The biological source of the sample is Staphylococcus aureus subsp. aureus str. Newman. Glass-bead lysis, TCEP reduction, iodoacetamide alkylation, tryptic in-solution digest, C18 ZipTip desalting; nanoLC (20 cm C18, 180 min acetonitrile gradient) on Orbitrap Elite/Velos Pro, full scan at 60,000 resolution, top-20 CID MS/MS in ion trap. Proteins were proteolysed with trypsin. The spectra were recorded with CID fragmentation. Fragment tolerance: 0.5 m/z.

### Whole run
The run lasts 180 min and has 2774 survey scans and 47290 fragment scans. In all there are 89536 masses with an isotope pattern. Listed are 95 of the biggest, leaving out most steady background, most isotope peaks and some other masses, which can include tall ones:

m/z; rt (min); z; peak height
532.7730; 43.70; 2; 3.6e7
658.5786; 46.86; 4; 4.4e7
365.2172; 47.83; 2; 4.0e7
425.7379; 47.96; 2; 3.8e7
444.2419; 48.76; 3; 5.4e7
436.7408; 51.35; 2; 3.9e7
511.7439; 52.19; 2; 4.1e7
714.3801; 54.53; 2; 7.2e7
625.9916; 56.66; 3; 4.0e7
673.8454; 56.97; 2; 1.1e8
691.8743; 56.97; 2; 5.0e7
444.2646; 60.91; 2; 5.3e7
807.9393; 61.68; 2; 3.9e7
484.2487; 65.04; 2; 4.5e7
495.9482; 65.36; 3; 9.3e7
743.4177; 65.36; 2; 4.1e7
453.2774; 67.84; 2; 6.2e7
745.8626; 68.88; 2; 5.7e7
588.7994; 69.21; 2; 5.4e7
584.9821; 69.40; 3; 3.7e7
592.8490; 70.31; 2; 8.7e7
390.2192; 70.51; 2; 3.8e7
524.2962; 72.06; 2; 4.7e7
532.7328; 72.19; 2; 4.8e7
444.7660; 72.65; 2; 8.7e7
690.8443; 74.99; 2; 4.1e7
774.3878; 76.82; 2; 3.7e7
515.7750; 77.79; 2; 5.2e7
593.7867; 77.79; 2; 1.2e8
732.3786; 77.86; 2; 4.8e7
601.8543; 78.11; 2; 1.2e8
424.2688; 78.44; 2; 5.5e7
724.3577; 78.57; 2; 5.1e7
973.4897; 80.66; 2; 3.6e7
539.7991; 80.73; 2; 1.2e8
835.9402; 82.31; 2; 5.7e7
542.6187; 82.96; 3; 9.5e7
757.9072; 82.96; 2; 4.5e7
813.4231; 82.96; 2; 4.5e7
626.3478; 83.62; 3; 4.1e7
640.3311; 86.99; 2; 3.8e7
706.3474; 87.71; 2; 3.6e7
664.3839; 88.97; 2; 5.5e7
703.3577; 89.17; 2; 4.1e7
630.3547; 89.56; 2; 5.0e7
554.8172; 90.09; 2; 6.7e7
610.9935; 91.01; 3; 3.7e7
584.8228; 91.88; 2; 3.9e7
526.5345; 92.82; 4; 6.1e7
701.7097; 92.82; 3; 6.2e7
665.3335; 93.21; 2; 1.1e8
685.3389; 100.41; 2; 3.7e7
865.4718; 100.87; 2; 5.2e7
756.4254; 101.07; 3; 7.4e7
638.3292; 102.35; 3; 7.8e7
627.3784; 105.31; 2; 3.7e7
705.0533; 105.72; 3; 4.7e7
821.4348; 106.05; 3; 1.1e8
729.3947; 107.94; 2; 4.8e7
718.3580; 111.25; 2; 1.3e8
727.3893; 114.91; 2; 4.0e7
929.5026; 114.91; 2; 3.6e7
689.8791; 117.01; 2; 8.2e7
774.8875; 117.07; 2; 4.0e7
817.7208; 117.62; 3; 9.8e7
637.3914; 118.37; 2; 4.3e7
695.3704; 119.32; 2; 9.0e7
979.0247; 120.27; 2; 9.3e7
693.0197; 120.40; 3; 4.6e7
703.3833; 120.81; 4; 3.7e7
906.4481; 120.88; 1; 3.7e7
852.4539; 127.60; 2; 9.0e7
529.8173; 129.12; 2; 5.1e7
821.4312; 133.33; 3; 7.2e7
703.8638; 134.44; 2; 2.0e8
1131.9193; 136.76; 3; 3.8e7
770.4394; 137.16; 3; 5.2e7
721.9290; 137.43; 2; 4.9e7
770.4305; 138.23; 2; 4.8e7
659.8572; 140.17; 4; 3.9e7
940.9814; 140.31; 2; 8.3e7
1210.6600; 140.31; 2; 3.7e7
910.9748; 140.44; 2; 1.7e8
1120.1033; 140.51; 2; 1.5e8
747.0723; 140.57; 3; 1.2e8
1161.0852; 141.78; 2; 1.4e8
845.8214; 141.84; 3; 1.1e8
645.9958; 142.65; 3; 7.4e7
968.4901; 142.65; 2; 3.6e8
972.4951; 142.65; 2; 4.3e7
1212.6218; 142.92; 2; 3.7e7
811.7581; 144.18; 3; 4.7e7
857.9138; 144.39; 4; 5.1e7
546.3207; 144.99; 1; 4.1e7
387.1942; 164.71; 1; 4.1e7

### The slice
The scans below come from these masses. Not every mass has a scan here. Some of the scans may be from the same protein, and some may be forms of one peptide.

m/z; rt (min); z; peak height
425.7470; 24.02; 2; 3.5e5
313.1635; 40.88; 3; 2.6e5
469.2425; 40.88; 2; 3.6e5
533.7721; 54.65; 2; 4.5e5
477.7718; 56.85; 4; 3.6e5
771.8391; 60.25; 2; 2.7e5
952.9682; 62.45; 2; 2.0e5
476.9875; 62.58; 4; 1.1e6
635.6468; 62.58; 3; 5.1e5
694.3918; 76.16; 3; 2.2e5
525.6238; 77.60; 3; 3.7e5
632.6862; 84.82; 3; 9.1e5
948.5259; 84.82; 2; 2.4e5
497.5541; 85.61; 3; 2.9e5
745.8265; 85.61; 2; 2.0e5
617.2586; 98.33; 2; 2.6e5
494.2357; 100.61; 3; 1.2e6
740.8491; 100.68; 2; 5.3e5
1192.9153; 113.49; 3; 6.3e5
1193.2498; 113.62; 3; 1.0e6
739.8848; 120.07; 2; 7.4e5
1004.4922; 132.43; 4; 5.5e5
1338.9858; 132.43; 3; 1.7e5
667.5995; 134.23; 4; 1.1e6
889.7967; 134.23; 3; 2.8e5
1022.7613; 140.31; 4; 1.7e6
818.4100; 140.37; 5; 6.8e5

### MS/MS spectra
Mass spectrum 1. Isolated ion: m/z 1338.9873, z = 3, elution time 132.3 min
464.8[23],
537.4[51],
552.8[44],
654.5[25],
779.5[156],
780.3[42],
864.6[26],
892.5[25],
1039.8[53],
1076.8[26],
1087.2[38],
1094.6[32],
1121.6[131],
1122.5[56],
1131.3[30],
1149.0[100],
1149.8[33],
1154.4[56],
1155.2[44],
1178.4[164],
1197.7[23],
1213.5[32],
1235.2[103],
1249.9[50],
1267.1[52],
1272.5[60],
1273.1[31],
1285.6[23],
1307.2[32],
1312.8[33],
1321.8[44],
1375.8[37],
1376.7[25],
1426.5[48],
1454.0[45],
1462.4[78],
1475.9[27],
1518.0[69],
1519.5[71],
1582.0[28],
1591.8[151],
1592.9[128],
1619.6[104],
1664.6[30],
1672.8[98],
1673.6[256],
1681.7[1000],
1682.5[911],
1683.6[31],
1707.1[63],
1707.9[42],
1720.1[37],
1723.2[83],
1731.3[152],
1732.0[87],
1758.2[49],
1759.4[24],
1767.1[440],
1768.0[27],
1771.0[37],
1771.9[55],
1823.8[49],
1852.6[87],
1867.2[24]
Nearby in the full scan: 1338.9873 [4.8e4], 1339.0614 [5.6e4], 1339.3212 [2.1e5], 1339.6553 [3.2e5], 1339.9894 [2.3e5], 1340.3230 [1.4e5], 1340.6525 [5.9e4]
Peptide call: SLLGIAVPTQIATHDSDFAKNEDGSYYLNDSEFQLR
Confidence: 90%
Explained peaks: {"537.4": "b6-H2O", "654.5": "b7", "779.5": "y6", "780.3": "y6 isotope", "1039.8": "y17(2+)", "1121.6": "y9", "1122.5": "y9 isotope", "1149.0": "y19(2+)", "1249.9": "y21(2+)", "1307.2": "y22(2+)", "1375.8": "y23(2+)", "1426.5": "y24(2+)", "1518.0": "b15", "1591.8": "y13", "1592.9": "y13 isotope", "1681.7": "y29(2+)", "1720.1": "b17", "1867.2": "b18"}

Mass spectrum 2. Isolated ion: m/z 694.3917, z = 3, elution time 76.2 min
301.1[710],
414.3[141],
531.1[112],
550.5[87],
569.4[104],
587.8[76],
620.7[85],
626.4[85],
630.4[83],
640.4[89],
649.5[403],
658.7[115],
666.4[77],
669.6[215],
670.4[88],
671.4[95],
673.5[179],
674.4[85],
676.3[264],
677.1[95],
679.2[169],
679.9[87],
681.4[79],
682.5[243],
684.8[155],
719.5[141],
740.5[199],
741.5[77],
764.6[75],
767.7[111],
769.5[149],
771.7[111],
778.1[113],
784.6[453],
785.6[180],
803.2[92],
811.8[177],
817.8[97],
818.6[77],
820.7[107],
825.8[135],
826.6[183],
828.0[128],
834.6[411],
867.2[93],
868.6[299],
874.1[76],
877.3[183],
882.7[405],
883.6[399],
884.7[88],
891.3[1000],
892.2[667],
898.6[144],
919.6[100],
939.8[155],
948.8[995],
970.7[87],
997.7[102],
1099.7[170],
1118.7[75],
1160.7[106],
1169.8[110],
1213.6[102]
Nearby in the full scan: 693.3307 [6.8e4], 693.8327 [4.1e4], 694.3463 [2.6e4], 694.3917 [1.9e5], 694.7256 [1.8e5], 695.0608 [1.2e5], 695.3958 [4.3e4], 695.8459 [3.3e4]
Peptide call: [Carbamidomethyl]-KLQLEDVSENKNVIIPGK
Confidence: 75%
Also possible: K[Carbamidomethyl]LQLEDVSENKNVIIPGK, 10%
Localization is not certain.
Explained peaks, assuming the first: {"301.1": "y3", "414.3": "y4", "550.5": "b9(2+)", "626.4": "y6", "649.5": "y12(2+)", "669.6": "b5", "671.4": "b11(2+)", "719.5": "b12-H2O(2+)", "740.5": "y7", "741.5": "y7 isotope", "771.7": "y14(2+)", "778.1": "b13(2+)", "784.6": "b6", "785.6": "b6 isotope", "825.8": "b14-H2O(2+)", "828.0": "y15(2+)", "834.6": "b14(2+)", "868.6": "y8", "891.3": "b15(2+)", "939.8": "b16(2+) or y17-H2O(2+)", "948.8": "y17(2+)", "970.7": "b8", "1099.7": "b9", "1213.6": "b10"}

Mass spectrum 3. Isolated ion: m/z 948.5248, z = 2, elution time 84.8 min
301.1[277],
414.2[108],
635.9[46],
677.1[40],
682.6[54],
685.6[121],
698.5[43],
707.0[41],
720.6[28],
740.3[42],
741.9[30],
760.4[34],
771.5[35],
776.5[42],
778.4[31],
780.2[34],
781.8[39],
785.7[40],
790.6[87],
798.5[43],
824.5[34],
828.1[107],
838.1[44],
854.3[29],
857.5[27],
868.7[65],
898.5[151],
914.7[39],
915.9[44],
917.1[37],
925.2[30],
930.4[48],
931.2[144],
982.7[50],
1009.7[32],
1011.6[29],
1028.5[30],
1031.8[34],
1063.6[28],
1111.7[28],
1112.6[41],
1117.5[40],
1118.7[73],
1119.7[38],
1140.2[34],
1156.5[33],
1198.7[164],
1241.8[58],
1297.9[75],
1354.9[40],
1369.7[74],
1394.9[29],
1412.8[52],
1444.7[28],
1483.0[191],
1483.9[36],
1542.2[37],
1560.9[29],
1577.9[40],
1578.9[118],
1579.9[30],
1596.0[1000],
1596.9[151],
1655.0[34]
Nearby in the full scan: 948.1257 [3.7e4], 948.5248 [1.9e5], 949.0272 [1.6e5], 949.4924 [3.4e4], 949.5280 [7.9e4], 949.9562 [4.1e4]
Peptide call: LQLEDVSENKNVIIPGK
Confidence: 99%
Explained peaks: {"301.1": "y3", "414.2": "y4", "685.6": "b12(2+)", "698.5": "b6", "707.0": "y13(2+)", "740.3": "y7", "771.5": "y14(2+)", "828.1": "y15(2+)", "868.7": "y8", "982.7": "y9", "1011.6": "b9-NH3", "1028.5": "b9", "1111.7": "y10", "1156.5": "b10", "1198.7": "y11", "1297.9": "y12", "1369.7": "b12", "1394.9": "y13-H2O", "1412.8": "y13", "1483.0": "b13", "1483.9": "b13 isotope", "1577.9": "b14-H2O", "1578.9": "b14-NH3", "1579.9": "b14-NH3 isotope", "1596.0": "b14", "1596.9": "b14 isotope", "1655.0": "y15"}

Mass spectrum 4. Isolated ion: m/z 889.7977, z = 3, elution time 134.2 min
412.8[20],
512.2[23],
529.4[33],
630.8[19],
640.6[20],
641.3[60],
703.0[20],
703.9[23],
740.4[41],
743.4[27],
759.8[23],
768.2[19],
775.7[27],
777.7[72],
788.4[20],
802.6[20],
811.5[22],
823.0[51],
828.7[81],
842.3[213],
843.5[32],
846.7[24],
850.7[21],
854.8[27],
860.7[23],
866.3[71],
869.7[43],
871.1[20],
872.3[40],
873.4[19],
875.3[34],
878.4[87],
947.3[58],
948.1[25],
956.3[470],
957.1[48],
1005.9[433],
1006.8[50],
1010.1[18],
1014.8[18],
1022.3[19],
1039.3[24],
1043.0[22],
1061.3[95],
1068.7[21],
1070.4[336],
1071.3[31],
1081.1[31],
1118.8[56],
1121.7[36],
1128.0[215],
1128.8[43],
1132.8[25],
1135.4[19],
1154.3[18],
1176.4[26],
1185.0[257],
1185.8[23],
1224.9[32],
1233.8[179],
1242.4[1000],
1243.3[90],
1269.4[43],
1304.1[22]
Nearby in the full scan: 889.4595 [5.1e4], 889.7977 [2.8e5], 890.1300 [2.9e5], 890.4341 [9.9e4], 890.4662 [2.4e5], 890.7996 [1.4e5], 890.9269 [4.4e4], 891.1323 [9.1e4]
Peptide call: AIDNDEVEVEFFGTMKPFILKPK
Confidence: 90%
Explained peaks: {"512.2": "b5-NH3", "529.4": "b5", "641.3": "b6-NH3", "703.9": "y12(2+)", "777.7": "y13(2+)", "828.7": "y21(3+)", "842.3": "y14(2+) or y7", "956.3": "y16(2+)", "1005.9": "y17(2+)", "1061.3": "y18-H2O(2+)", "1070.4": "y18(2+)", "1128.0": "y19(2+)", "1185.0": "y20(2+)", "1242.4": "y21(2+)"}

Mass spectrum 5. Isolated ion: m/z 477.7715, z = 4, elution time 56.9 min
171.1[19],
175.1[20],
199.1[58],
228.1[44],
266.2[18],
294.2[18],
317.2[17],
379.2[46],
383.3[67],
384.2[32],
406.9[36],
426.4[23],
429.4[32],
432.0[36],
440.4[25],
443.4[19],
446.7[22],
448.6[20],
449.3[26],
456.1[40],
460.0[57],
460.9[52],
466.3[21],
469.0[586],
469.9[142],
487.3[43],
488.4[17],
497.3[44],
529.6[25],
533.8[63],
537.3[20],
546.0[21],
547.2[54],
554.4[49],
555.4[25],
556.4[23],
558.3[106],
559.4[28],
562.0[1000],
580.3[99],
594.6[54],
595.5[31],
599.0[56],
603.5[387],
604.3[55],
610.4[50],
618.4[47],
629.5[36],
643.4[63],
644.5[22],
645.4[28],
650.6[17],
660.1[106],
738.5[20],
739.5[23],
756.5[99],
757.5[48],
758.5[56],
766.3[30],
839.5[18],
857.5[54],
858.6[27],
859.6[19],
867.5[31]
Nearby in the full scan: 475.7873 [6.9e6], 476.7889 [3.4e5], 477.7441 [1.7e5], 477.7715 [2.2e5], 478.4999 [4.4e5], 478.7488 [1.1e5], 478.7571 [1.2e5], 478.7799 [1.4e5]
Peptide call: GLIIIGSAQVNSHTSALAR
Confidence: 80%
Explained peaks: {"175.1": "y1", "580.3": "y17(3+)", "618.4": "y6", "756.5": "y15(2+)", "867.5": "b18(2+)"}

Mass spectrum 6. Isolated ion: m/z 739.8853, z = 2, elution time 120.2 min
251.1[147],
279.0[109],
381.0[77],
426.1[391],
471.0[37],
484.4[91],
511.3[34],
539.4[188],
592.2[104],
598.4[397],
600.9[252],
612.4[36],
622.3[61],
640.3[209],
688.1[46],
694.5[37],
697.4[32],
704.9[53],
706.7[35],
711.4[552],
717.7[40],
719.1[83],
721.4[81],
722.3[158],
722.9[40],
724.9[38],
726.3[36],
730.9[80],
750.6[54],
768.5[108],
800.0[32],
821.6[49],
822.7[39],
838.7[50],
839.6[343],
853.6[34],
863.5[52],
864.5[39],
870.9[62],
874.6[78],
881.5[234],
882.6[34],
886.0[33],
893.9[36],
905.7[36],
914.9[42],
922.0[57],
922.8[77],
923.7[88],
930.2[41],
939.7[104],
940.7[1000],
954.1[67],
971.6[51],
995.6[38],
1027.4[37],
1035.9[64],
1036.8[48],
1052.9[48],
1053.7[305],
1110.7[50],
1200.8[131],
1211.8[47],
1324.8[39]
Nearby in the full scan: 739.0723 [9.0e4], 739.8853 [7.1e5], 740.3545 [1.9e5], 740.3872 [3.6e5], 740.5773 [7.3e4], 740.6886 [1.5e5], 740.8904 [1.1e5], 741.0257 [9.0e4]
Peptide call: DYFITQLNDTLK[Label:13C(6)15N(2)]
Confidence: 99%
Explained peaks: {"251.1": "a2", "279.0": "b2", "426.1": "b3", "471.0": "y8(2+)", "484.4": "y4", "511.3": "a4", "539.4": "b4", "592.2": "y10-H2O(2+)", "598.4": "y5", "600.9": "y10(2+)", "612.4": "a5", "622.3": "b5-H2O", "640.3": "b5", "694.5": "y6-NH3", "711.4": "y6", "768.5": "b6", "821.6": "y7-H2O", "839.6": "y7", "853.6": "a7", "863.5": "b7-H2O", "881.5": "b7", "882.6": "b7 isotope", "923.7": "y8-NH3", "940.7": "y8", "995.6": "b8", "1053.7": "y9", "1110.7": "b9", "1200.8": "y10", "1324.8": "b11"}

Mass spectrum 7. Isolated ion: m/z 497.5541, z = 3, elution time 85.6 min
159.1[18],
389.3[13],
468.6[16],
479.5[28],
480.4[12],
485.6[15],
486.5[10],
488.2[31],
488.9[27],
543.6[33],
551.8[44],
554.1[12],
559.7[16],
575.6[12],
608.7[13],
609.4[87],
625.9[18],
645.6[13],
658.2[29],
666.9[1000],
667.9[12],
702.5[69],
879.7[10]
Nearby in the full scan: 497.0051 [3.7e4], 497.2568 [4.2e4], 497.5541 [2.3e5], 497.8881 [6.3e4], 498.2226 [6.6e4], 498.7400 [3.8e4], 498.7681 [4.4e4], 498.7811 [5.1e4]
Peptide call: SADDLC[Carbamidomethyl]DYFKEK
Confidence: 90%
Explained peaks: {"551.8": "y8(2+)", "609.4": "y9(2+)", "666.9": "y10(2+)", "702.5": "y11(2+)"}

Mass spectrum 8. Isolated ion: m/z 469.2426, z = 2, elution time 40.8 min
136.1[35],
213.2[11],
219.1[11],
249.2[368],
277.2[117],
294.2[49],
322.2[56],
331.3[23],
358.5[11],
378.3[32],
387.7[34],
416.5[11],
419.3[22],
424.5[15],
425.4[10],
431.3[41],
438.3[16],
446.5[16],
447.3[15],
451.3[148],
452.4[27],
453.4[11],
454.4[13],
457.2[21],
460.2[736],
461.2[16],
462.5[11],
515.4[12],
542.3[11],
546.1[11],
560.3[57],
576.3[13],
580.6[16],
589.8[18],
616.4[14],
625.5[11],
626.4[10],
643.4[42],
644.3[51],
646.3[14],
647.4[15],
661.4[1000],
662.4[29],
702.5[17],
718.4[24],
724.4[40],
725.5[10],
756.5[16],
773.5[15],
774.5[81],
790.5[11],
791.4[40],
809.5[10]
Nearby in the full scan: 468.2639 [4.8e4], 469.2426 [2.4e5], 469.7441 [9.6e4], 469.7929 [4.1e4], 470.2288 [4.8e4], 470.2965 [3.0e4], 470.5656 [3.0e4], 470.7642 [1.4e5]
Peptide call: YLTEHFK
Confidence: 99%
Explained peaks: {"249.2": "a2", "277.2": "b2", "294.2": "y2", "331.3": "y5(2+)", "378.3": "b3", "387.7": "y6(2+)", "431.3": "y3", "460.2": "prec-H2O(2+)", "560.3": "y4", "643.4": "y5-H2O", "661.4": "y5", "662.4": "y5 isotope", "774.5": "y6", "791.4": "b6"}

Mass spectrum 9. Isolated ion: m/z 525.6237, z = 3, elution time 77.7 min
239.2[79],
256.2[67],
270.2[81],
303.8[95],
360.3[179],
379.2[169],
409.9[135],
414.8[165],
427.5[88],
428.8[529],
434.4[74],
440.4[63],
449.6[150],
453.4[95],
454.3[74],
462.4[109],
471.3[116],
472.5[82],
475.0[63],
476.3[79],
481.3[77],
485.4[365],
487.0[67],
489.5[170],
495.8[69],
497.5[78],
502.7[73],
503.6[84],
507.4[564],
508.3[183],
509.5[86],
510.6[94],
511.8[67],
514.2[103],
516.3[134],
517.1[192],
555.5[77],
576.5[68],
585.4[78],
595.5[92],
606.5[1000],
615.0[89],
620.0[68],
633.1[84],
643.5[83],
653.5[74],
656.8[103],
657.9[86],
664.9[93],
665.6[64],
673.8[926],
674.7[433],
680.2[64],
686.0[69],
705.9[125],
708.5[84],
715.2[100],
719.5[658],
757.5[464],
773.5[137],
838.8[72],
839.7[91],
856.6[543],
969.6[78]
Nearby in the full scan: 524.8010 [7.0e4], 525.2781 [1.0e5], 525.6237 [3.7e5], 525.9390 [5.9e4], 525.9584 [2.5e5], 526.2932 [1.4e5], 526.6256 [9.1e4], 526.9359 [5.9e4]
Peptide call: [Carbamidomethyl]-KTANIGDVIVC[Carbamidomethyl]TVK
Confidence: 65%
Also possible: KTANIGD[Carbamidomethyl]VIVC[Carbamidomethyl]TVK, 5%
Localization is not certain.
Explained peaks, assuming the first: {"270.2": "b2-NH3", "303.8": "y5(2+)", "360.3": "y6(2+)", "379.2": "b7(2+)", "409.9": "y7(2+)", "428.8": "b8(2+)", "485.4": "b9(2+)", "487.0": "y9-H2O(2+)", "495.8": "y9(2+)", "507.4": "y4", "508.3": "y4 isotope", "585.4": "b5", "606.5": "y5", "615.0": "b11(2+)", "665.6": "b12(2+)", "715.2": "b13(2+)", "719.5": "y6", "757.5": "b7", "856.6": "b8", "969.6": "b9"}

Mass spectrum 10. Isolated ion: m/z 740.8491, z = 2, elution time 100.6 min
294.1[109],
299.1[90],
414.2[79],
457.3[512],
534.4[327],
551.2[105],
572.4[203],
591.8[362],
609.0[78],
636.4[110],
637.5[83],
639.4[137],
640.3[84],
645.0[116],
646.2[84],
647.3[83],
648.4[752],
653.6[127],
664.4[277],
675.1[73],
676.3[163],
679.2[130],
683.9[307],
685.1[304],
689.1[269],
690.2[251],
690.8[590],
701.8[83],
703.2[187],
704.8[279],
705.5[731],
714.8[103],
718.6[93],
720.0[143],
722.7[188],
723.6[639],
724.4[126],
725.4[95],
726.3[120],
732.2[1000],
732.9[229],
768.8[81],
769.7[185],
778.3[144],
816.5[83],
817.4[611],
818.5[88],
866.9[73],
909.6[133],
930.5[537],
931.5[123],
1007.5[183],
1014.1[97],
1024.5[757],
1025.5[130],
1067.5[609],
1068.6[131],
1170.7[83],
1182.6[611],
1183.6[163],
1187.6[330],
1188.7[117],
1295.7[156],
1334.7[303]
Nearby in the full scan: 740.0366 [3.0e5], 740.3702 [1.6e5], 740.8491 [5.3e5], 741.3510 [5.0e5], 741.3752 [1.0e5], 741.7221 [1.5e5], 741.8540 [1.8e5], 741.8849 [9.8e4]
Peptide call: NALDHLNMDYFK
Confidence: 99%
Explained peaks: {"294.1": "y2", "299.1": "b3", "414.2": "b4", "457.3": "y3", "534.4": "y8(2+)", "551.2": "b5", "572.4": "y4", "591.8": "y9(2+)", "636.4": "a6", "648.4": "y10(2+)", "664.4": "b6", "675.1": "y11-H2O(2+)", "683.9": "y11(2+)", "703.2": "y5", "732.2": "prec-H2O(2+)", "817.4": "y6", "818.5": "y6 isotope", "909.6": "b8", "930.5": "y7", "931.5": "y7 isotope", "1007.5": "b9-NH3", "1024.5": "b9", "1025.5": "b9 isotope", "1067.5": "y8", "1068.6": "y8 isotope", "1182.6": "y9", "1183.6": "y9 isotope", "1187.6": "b10", "1188.7": "b10 isotope", "1295.7": "y10", "1334.7": "b11"}

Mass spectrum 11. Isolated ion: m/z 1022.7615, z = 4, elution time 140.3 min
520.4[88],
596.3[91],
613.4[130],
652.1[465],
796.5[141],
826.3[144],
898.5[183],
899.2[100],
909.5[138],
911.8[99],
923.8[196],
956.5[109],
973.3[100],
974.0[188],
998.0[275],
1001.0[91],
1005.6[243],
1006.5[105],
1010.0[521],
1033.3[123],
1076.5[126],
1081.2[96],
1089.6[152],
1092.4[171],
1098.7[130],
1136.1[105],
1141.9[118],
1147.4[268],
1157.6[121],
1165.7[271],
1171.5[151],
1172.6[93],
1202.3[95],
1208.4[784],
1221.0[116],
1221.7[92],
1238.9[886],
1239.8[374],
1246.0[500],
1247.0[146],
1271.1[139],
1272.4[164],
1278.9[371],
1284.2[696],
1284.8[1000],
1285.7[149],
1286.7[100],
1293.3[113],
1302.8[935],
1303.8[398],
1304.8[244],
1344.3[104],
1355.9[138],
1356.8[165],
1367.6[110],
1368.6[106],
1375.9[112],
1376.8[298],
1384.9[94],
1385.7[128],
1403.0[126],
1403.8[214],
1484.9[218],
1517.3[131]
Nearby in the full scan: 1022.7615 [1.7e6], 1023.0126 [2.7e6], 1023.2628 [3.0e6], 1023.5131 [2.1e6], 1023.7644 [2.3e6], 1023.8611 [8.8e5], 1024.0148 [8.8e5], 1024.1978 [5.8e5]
Peptide call: THDIEAEIFDLAEKPLNQLDFSGTTPSIDEIKQNMK
Confidence: 98%
Explained peaks: {"520.4": "y4", "596.3": "b5", "652.1": "y11(2+)", "796.5": "b7", "909.5": "b8", "1005.6": "y8", "1006.5": "y8 isotope", "1033.3": "b18(2+)", "1076.5": "y19(2+)", "1089.6": "b19(2+)", "1147.4": "b20(2+)", "1171.5": "b10", "1172.6": "b10 isotope", "1208.4": "y32(3+)", "1221.0": "b21(2+)", "1238.9": "y22(2+)", "1246.0": "y33(3+)", "1284.8": "b11", "1285.7": "b11 isotope", "1302.8": "y11", "1303.8": "y11 isotope", "1355.9": "b12", "1367.6": "y24(2+)", "1384.9": "b25-H2O(2+)", "1403.0": "y25(2+)", "1403.8": "y12", "1484.9": "b13", "1517.3": "y27(2+)"}

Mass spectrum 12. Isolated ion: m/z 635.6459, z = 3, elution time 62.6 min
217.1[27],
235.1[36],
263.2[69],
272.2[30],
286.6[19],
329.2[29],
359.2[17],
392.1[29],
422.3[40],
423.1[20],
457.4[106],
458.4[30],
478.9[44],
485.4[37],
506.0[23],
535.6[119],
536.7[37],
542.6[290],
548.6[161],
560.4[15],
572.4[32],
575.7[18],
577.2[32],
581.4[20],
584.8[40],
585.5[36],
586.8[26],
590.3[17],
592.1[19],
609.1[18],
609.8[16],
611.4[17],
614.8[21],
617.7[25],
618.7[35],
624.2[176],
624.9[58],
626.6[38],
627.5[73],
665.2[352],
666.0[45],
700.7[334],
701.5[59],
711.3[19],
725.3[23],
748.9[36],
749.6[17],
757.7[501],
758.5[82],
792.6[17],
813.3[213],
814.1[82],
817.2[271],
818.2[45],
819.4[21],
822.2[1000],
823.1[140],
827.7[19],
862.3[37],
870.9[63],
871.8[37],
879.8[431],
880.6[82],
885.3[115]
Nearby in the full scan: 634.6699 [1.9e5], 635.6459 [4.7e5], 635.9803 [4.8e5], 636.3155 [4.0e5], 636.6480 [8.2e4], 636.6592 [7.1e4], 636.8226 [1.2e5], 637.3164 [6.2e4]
Peptide call: FDENAC[Carbamidomethyl]VIIRDDKGPR
Confidence: 99%
Explained peaks: {"235.1": "a2", "263.2": "b2", "272.2": "y2", "329.2": "y3", "392.1": "b3", "457.4": "y4", "458.4": "y4 isotope", "478.9": "y8(2+)", "535.6": "y9(2+)", "548.6": "y14(3+)", "572.4": "y5", "577.2": "b5", "584.8": "y10(2+)", "665.2": "y11(2+)", "700.7": "y12(2+)", "757.7": "y13(2+)", "813.3": "y14-H2O(2+) or y14-NH3(2+)", "817.2": "b14(2+)", "822.2": "y14(2+)", "879.8": "y15(2+)"}

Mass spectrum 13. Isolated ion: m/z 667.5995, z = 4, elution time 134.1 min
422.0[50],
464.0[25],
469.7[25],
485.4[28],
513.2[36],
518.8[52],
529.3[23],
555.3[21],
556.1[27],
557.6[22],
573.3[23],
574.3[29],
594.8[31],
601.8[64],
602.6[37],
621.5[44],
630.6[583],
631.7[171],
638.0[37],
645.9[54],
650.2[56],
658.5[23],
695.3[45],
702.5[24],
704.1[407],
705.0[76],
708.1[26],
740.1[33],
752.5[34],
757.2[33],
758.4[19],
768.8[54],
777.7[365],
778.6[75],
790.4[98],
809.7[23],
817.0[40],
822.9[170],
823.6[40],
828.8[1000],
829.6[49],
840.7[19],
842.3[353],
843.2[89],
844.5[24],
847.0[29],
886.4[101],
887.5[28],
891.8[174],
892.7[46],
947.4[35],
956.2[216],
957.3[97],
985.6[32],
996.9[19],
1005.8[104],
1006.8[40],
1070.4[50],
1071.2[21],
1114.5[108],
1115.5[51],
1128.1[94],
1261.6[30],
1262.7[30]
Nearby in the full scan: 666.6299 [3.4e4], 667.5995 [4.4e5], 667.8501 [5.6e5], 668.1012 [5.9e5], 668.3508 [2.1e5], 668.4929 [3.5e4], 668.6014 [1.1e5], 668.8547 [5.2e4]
The same neutral mass as scan 4, in a different charge state and at about the same time. The peaks in common include that scan's b5, y12(2+), y13(2+), y16(2+), y17(2+), y19(2+) and y21(3+).
Peptide call: AIDNDEVEVEFFGTMKPFILKPK
Confidence: 99%
Explained peaks: {"485.4": "y4", "529.3": "b5", "630.6": "y11(2+)", "704.1": "y12(2+)", "777.7": "y13(2+)", "790.4": "y20(3+)", "828.8": "y21(3+)", "842.3": "y14(2+) or y7", "886.4": "b8", "887.5": "b8 isotope", "891.8": "y15(2+)", "956.2": "y16(2+)", "985.6": "b9", "1005.8": "y17(2+)", "1114.5": "b10", "1115.5": "b10 isotope", "1128.1": "y19(2+)", "1261.6": "b11", "1262.7": "b11 isotope"}

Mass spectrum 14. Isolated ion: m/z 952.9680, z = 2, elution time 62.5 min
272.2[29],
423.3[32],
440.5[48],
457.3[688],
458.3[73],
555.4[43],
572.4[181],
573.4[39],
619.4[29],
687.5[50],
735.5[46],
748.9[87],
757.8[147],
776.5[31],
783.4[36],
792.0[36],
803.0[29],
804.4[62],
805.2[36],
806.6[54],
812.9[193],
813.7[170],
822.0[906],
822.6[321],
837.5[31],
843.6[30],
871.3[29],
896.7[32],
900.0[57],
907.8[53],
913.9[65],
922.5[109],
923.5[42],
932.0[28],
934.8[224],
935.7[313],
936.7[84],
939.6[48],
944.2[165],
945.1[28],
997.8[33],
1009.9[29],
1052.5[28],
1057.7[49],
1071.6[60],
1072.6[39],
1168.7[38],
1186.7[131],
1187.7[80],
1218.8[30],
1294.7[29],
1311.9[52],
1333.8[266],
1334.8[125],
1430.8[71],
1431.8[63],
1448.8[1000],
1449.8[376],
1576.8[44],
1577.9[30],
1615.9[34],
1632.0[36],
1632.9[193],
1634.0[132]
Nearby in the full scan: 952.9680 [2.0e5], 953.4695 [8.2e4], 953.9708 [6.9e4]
The same neutral mass as scan 12, in a different charge state and at about the same time. Shared peaks include that scan's y2, y4, y5, y13(2+) and y14(2+).
Peptide call: FDENAC[Carbamidomethyl]VIIRDDKGPR
Confidence: 99%
Explained peaks: {"272.2": "y2", "457.3": "y4", "458.3": "y4 isotope", "555.4": "y5-NH3", "572.4": "y5", "573.4": "y5 isotope", "687.5": "y6", "757.8": "y13(2+)", "812.9": "y14-H2O(2+)", "822.0": "y14(2+)", "843.6": "y7", "939.6": "y8-NH3", "944.2": "prec-H2O(2+)", "1168.7": "y10", "1218.8": "b10", "1333.8": "b11", "1334.8": "b11 isotope", "1430.8": "b12-H2O", "1448.8": "b12", "1449.8": "b12 isotope", "1576.8": "b13", "1577.9": "b13 isotope", "1615.9": "b14-H2O"}

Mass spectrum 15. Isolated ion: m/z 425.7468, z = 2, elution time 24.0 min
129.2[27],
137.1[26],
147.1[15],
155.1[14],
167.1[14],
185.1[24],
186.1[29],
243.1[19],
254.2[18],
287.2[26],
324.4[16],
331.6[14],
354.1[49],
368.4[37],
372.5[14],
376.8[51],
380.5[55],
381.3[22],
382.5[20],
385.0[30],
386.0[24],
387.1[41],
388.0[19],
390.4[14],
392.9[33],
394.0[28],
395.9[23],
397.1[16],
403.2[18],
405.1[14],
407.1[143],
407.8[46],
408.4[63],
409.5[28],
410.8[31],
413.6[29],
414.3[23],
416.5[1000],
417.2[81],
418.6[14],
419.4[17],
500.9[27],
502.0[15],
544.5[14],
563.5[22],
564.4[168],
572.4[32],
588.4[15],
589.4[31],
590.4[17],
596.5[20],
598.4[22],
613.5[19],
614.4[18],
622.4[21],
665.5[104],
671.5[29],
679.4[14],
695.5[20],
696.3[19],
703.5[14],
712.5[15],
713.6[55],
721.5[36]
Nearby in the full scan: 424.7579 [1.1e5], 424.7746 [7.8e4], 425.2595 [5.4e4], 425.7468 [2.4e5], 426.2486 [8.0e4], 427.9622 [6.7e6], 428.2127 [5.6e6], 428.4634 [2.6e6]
Peptide call: NATPGGVVK[Label:13C(6)15N(2)]
Confidence: 95%
Explained peaks: {"137.1": "y1-H2O", "186.1": "b2", "287.2": "b3", "416.5": "prec-H2O(2+)", "564.4": "y6", "665.5": "y7"}

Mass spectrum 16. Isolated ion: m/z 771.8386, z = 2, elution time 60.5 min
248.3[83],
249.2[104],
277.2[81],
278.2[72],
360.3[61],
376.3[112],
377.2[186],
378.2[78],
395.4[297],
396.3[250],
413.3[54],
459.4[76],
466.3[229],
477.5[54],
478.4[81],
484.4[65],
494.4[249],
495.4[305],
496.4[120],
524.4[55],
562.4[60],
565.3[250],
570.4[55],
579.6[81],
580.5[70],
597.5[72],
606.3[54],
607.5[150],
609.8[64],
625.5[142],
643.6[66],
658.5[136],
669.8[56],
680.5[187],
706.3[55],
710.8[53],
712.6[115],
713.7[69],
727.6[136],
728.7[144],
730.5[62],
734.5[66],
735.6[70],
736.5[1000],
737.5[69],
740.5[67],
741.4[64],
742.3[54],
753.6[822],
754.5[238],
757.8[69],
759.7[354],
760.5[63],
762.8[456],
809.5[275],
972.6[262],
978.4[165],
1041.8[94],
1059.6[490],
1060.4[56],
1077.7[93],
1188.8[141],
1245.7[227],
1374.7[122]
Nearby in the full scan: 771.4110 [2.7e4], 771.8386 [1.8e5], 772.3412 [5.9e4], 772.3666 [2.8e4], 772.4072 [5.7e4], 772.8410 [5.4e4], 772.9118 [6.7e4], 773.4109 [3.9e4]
Peptide call: APEGESYEDVYQR
Confidence: 99%
Explained peaks: {"466.3": "y3 or b5-H2O", "484.4": "b5", "565.3": "y4", "680.5": "y5", "706.3": "a7", "727.6": "y12-H2O(2+)", "734.5": "b7", "736.5": "y12(2+)", "762.8": "prec-H2O(2+)", "809.5": "y6", "972.6": "y7", "978.4": "b9", "1059.6": "y8", "1077.7": "b10", "1188.8": "y9", "1245.7": "y10", "1374.7": "y11"}

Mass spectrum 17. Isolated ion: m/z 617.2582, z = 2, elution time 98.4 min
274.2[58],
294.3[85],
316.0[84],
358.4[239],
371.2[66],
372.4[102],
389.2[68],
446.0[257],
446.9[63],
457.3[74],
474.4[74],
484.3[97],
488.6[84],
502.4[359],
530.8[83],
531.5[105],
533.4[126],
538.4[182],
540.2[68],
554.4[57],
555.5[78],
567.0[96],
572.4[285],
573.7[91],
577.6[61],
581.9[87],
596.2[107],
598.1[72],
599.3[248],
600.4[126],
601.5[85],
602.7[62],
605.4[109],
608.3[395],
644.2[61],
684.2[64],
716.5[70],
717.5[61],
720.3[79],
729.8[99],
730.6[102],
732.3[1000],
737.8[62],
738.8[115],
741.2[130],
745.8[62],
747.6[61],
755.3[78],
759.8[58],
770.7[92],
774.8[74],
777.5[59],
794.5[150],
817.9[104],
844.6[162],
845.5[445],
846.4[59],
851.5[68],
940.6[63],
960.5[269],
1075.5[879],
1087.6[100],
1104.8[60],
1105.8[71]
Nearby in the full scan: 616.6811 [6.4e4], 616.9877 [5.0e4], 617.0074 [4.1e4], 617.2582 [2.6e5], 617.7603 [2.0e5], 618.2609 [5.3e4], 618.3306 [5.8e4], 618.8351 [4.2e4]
Peptide call: SADDLC[Carbamidomethyl]DYFK
Confidence: 99%
Explained peaks: {"274.2": "b3", "294.3": "y2", "371.2": "b4-H2O", "389.2": "b4", "457.3": "y3", "474.4": "a5", "484.3": "b5-H2O", "502.4": "b5", "538.4": "y8(2+)", "554.4": "y4-H2O", "572.4": "y4", "608.3": "prec-H2O(2+)", "732.3": "y5", "777.5": "b7", "845.5": "y6", "846.4": "y6 isotope", "940.6": "b8", "960.5": "y7", "1075.5": "y8", "1087.6": "b9"}

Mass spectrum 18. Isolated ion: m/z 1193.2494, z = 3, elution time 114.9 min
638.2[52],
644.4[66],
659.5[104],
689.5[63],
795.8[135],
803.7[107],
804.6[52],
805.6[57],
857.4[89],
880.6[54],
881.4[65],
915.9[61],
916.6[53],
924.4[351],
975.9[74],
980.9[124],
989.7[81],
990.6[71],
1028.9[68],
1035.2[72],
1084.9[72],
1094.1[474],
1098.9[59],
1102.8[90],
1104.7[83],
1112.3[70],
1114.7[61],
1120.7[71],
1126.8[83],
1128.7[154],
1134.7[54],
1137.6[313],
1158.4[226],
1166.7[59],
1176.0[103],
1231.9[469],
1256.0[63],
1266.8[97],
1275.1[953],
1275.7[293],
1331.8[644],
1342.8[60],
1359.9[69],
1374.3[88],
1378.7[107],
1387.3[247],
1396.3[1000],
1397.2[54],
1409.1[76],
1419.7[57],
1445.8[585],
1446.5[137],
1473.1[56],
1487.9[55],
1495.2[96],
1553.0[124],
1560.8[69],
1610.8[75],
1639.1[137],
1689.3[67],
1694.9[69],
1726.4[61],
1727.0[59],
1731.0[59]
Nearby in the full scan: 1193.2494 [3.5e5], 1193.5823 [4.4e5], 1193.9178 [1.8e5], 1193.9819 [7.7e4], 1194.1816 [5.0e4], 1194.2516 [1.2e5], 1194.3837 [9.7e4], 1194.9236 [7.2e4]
Peptide call: LSTGDDVVELSSTSPEIGTVKEEVDAN[Deamidated]DVEGGSLK
Confidence: 70%
Explained peaks: {"689.5": "y7", "795.8": "y15(2+)", "916.6": "b9", "924.4": "y18(2+)", "980.9": "y19(2+)", "1094.1": "y21(2+)", "1126.8": "y33(3+)", "1128.7": "y22-H2O(2+)", "1137.6": "y22(2+)", "1231.9": "y24(2+)", "1275.1": "y25(2+)", "1331.8": "y26(2+)", "1378.7": "b27-H2O(2+)", "1387.3": "y27-H2O(2+) or b27(2+)", "1396.3": "y27(2+)", "1445.8": "y28(2+)", "1553.0": "y30(2+)", "1639.1": "y32(2+)", "1689.3": "y33(2+)", "1731.0": "b17"}

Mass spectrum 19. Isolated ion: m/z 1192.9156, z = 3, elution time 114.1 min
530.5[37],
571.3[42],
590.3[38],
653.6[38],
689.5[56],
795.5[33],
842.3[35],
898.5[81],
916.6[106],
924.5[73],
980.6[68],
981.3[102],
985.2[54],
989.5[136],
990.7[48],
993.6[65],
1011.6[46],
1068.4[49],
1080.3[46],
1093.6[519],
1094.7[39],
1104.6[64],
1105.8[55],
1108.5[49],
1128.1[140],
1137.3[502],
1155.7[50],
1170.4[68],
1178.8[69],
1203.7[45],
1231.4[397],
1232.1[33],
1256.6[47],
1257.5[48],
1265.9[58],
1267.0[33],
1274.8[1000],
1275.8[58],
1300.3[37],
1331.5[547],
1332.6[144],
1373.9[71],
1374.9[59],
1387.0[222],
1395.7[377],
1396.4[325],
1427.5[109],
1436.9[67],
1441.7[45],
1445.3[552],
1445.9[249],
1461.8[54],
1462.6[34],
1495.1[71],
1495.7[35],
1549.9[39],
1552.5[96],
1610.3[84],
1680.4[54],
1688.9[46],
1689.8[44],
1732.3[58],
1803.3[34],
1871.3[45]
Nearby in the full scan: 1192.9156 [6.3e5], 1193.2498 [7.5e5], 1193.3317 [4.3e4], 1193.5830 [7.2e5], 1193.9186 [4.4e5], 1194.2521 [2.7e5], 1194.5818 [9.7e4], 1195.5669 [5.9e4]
Peptide call: LSTGDDVVELSSTSPEIGTVKEEVDANDVEGGSLK
Confidence: 99%
Explained peaks: {"571.3": "b6-H2O", "590.3": "y6", "689.5": "y7", "795.5": "y15(2+)", "898.5": "b9-H2O", "916.6": "b9", "980.6": "y19(2+)", "989.5": "y10", "990.7": "y10 isotope", "1011.6": "b10-H2O", "1093.6": "y21(2+)", "1104.6": "y11", "1128.1": "y22-H2O(2+)", "1137.3": "y22(2+)", "1231.4": "y24(2+)", "1274.8": "y25(2+)", "1331.5": "y26(2+)", "1387.0": "b27(2+) or y27-H2O(2+)", "1395.7": "y27(2+)", "1445.3": "y28(2+)", "1461.8": "y14", "1462.6": "y14 isotope", "1495.1": "y29(2+)", "1549.9": "b30-H2O(2+)", "1552.5": "y30(2+)", "1732.3": "y34(2+)"}

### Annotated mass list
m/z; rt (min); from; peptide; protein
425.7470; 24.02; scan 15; NATPGGVVK[Label:13C(6)15N(2)]; rplN
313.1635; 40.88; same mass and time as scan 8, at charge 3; YLTEHFK; azo1
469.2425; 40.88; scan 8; YLTEHFK; azo1
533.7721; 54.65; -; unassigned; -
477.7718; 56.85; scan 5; GLIIIGSAQVNSHTSALAR (uncertain); azo1, if the peptide is right
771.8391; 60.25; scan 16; APEGESYEDVYQR; phosphoglycerate mutase (2,3-diphosphoglycerate-dependent) (A0A0H3K6X8)
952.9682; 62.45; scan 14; FDENAC[Carbamidomethyl]VIIRDDKGPR; rplN
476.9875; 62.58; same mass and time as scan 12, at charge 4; FDENAC[Carbamidomethyl]VIIRDDKGPR; rplN
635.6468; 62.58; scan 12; FDENAC[Carbamidomethyl]VIIRDDKGPR; rplN
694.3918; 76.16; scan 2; [Carbamidomethyl]-KLQLEDVSENKNVIIPGK (site uncertain); dnaN
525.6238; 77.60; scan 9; [Carbamidomethyl]-KTANIGDVIVC[Carbamidomethyl]TVK (uncertain); rplN, if the peptide is right
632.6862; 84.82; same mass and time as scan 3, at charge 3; LQLEDVSENKNVIIPGK; dnaN
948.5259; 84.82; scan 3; LQLEDVSENKNVIIPGK; dnaN
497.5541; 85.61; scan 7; SADDLC[Carbamidomethyl]DYFKEK; phosphoglycerate mutase (2,3-diphosphoglycerate-dependent) (A0A0H3K6X8)
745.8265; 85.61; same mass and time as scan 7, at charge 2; SADDLC[Carbamidomethyl]DYFKEK; phosphoglycerate mutase (2,3-diphosphoglycerate-dependent) (A0A0H3K6X8)
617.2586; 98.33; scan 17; SADDLC[Carbamidomethyl]DYFK; phosphoglycerate mutase (2,3-diphosphoglycerate-dependent) (A0A0H3K6X8)
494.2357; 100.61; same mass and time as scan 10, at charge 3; NALDHLNMDYFK; azo1
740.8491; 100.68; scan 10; NALDHLNMDYFK; azo1
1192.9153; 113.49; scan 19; LSTGDDVVELSSTSPEIGTVKEEVDANDVEGGSLK; dnaN
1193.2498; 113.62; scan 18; LSTGDDVVELSSTSPEIGTVKEEVDAN[Deamidated]DVEGGSLK (uncertain); dnaN, if the peptide is right
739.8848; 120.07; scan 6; DYFITQLNDTLK[Label:13C(6)15N(2)]; dnaN
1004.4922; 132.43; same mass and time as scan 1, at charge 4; SLLGIAVPTQIATHDSDFAKNEDGSYYLNDSEFQLR; azo1
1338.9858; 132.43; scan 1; SLLGIAVPTQIATHDSDFAKNEDGSYYLNDSEFQLR; azo1
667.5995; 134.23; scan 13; AIDNDEVEVEFFGTMKPFILKPK; dnaN
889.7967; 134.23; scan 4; AIDNDEVEVEFFGTMKPFILKPK; dnaN
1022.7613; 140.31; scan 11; THDIEAEIFDLAEKPLNQLDFSGTTPSIDEIKQNMK; azo1
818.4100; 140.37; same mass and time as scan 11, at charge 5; THDIEAEIFDLAEKPLNQLDFSGTTPSIDEIKQNMK; azo1

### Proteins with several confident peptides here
- Scans 1, 8, 10 and 11: 4 peptides of FMN-dependent NADPH-azoreductase (azo1, Q50H63). These scans cover residues 22-64, 93-104 and 132-167 of its 188 residues. Scan 5 may belong here too.
- Scans 2, 3, 4, 6, 13 and 19: 5 peptides of Beta sliding clamp (dnaN, P0A024). These scans cover residues 9-20, 189-206, 292-326 and 340-362 of its 377 residues. Scan 18 may belong here too.
- Scans 7, 16 and 17: 3 peptides of phosphoglycerate mutase (2,3-diphosphoglycerate-dependent) (NWMN_0367, A0A0H3K6X8). These scans cover residues 39-50 and 125-137 of its 193 residues.
- Scans 12, 14 and 15: 2 peptides of Large ribosomal subunit protein uL14 (rplN, A6QJ82). These scans cover residues 45-53 and 79-94 of its 122 residues. Scan 9 may belong here too.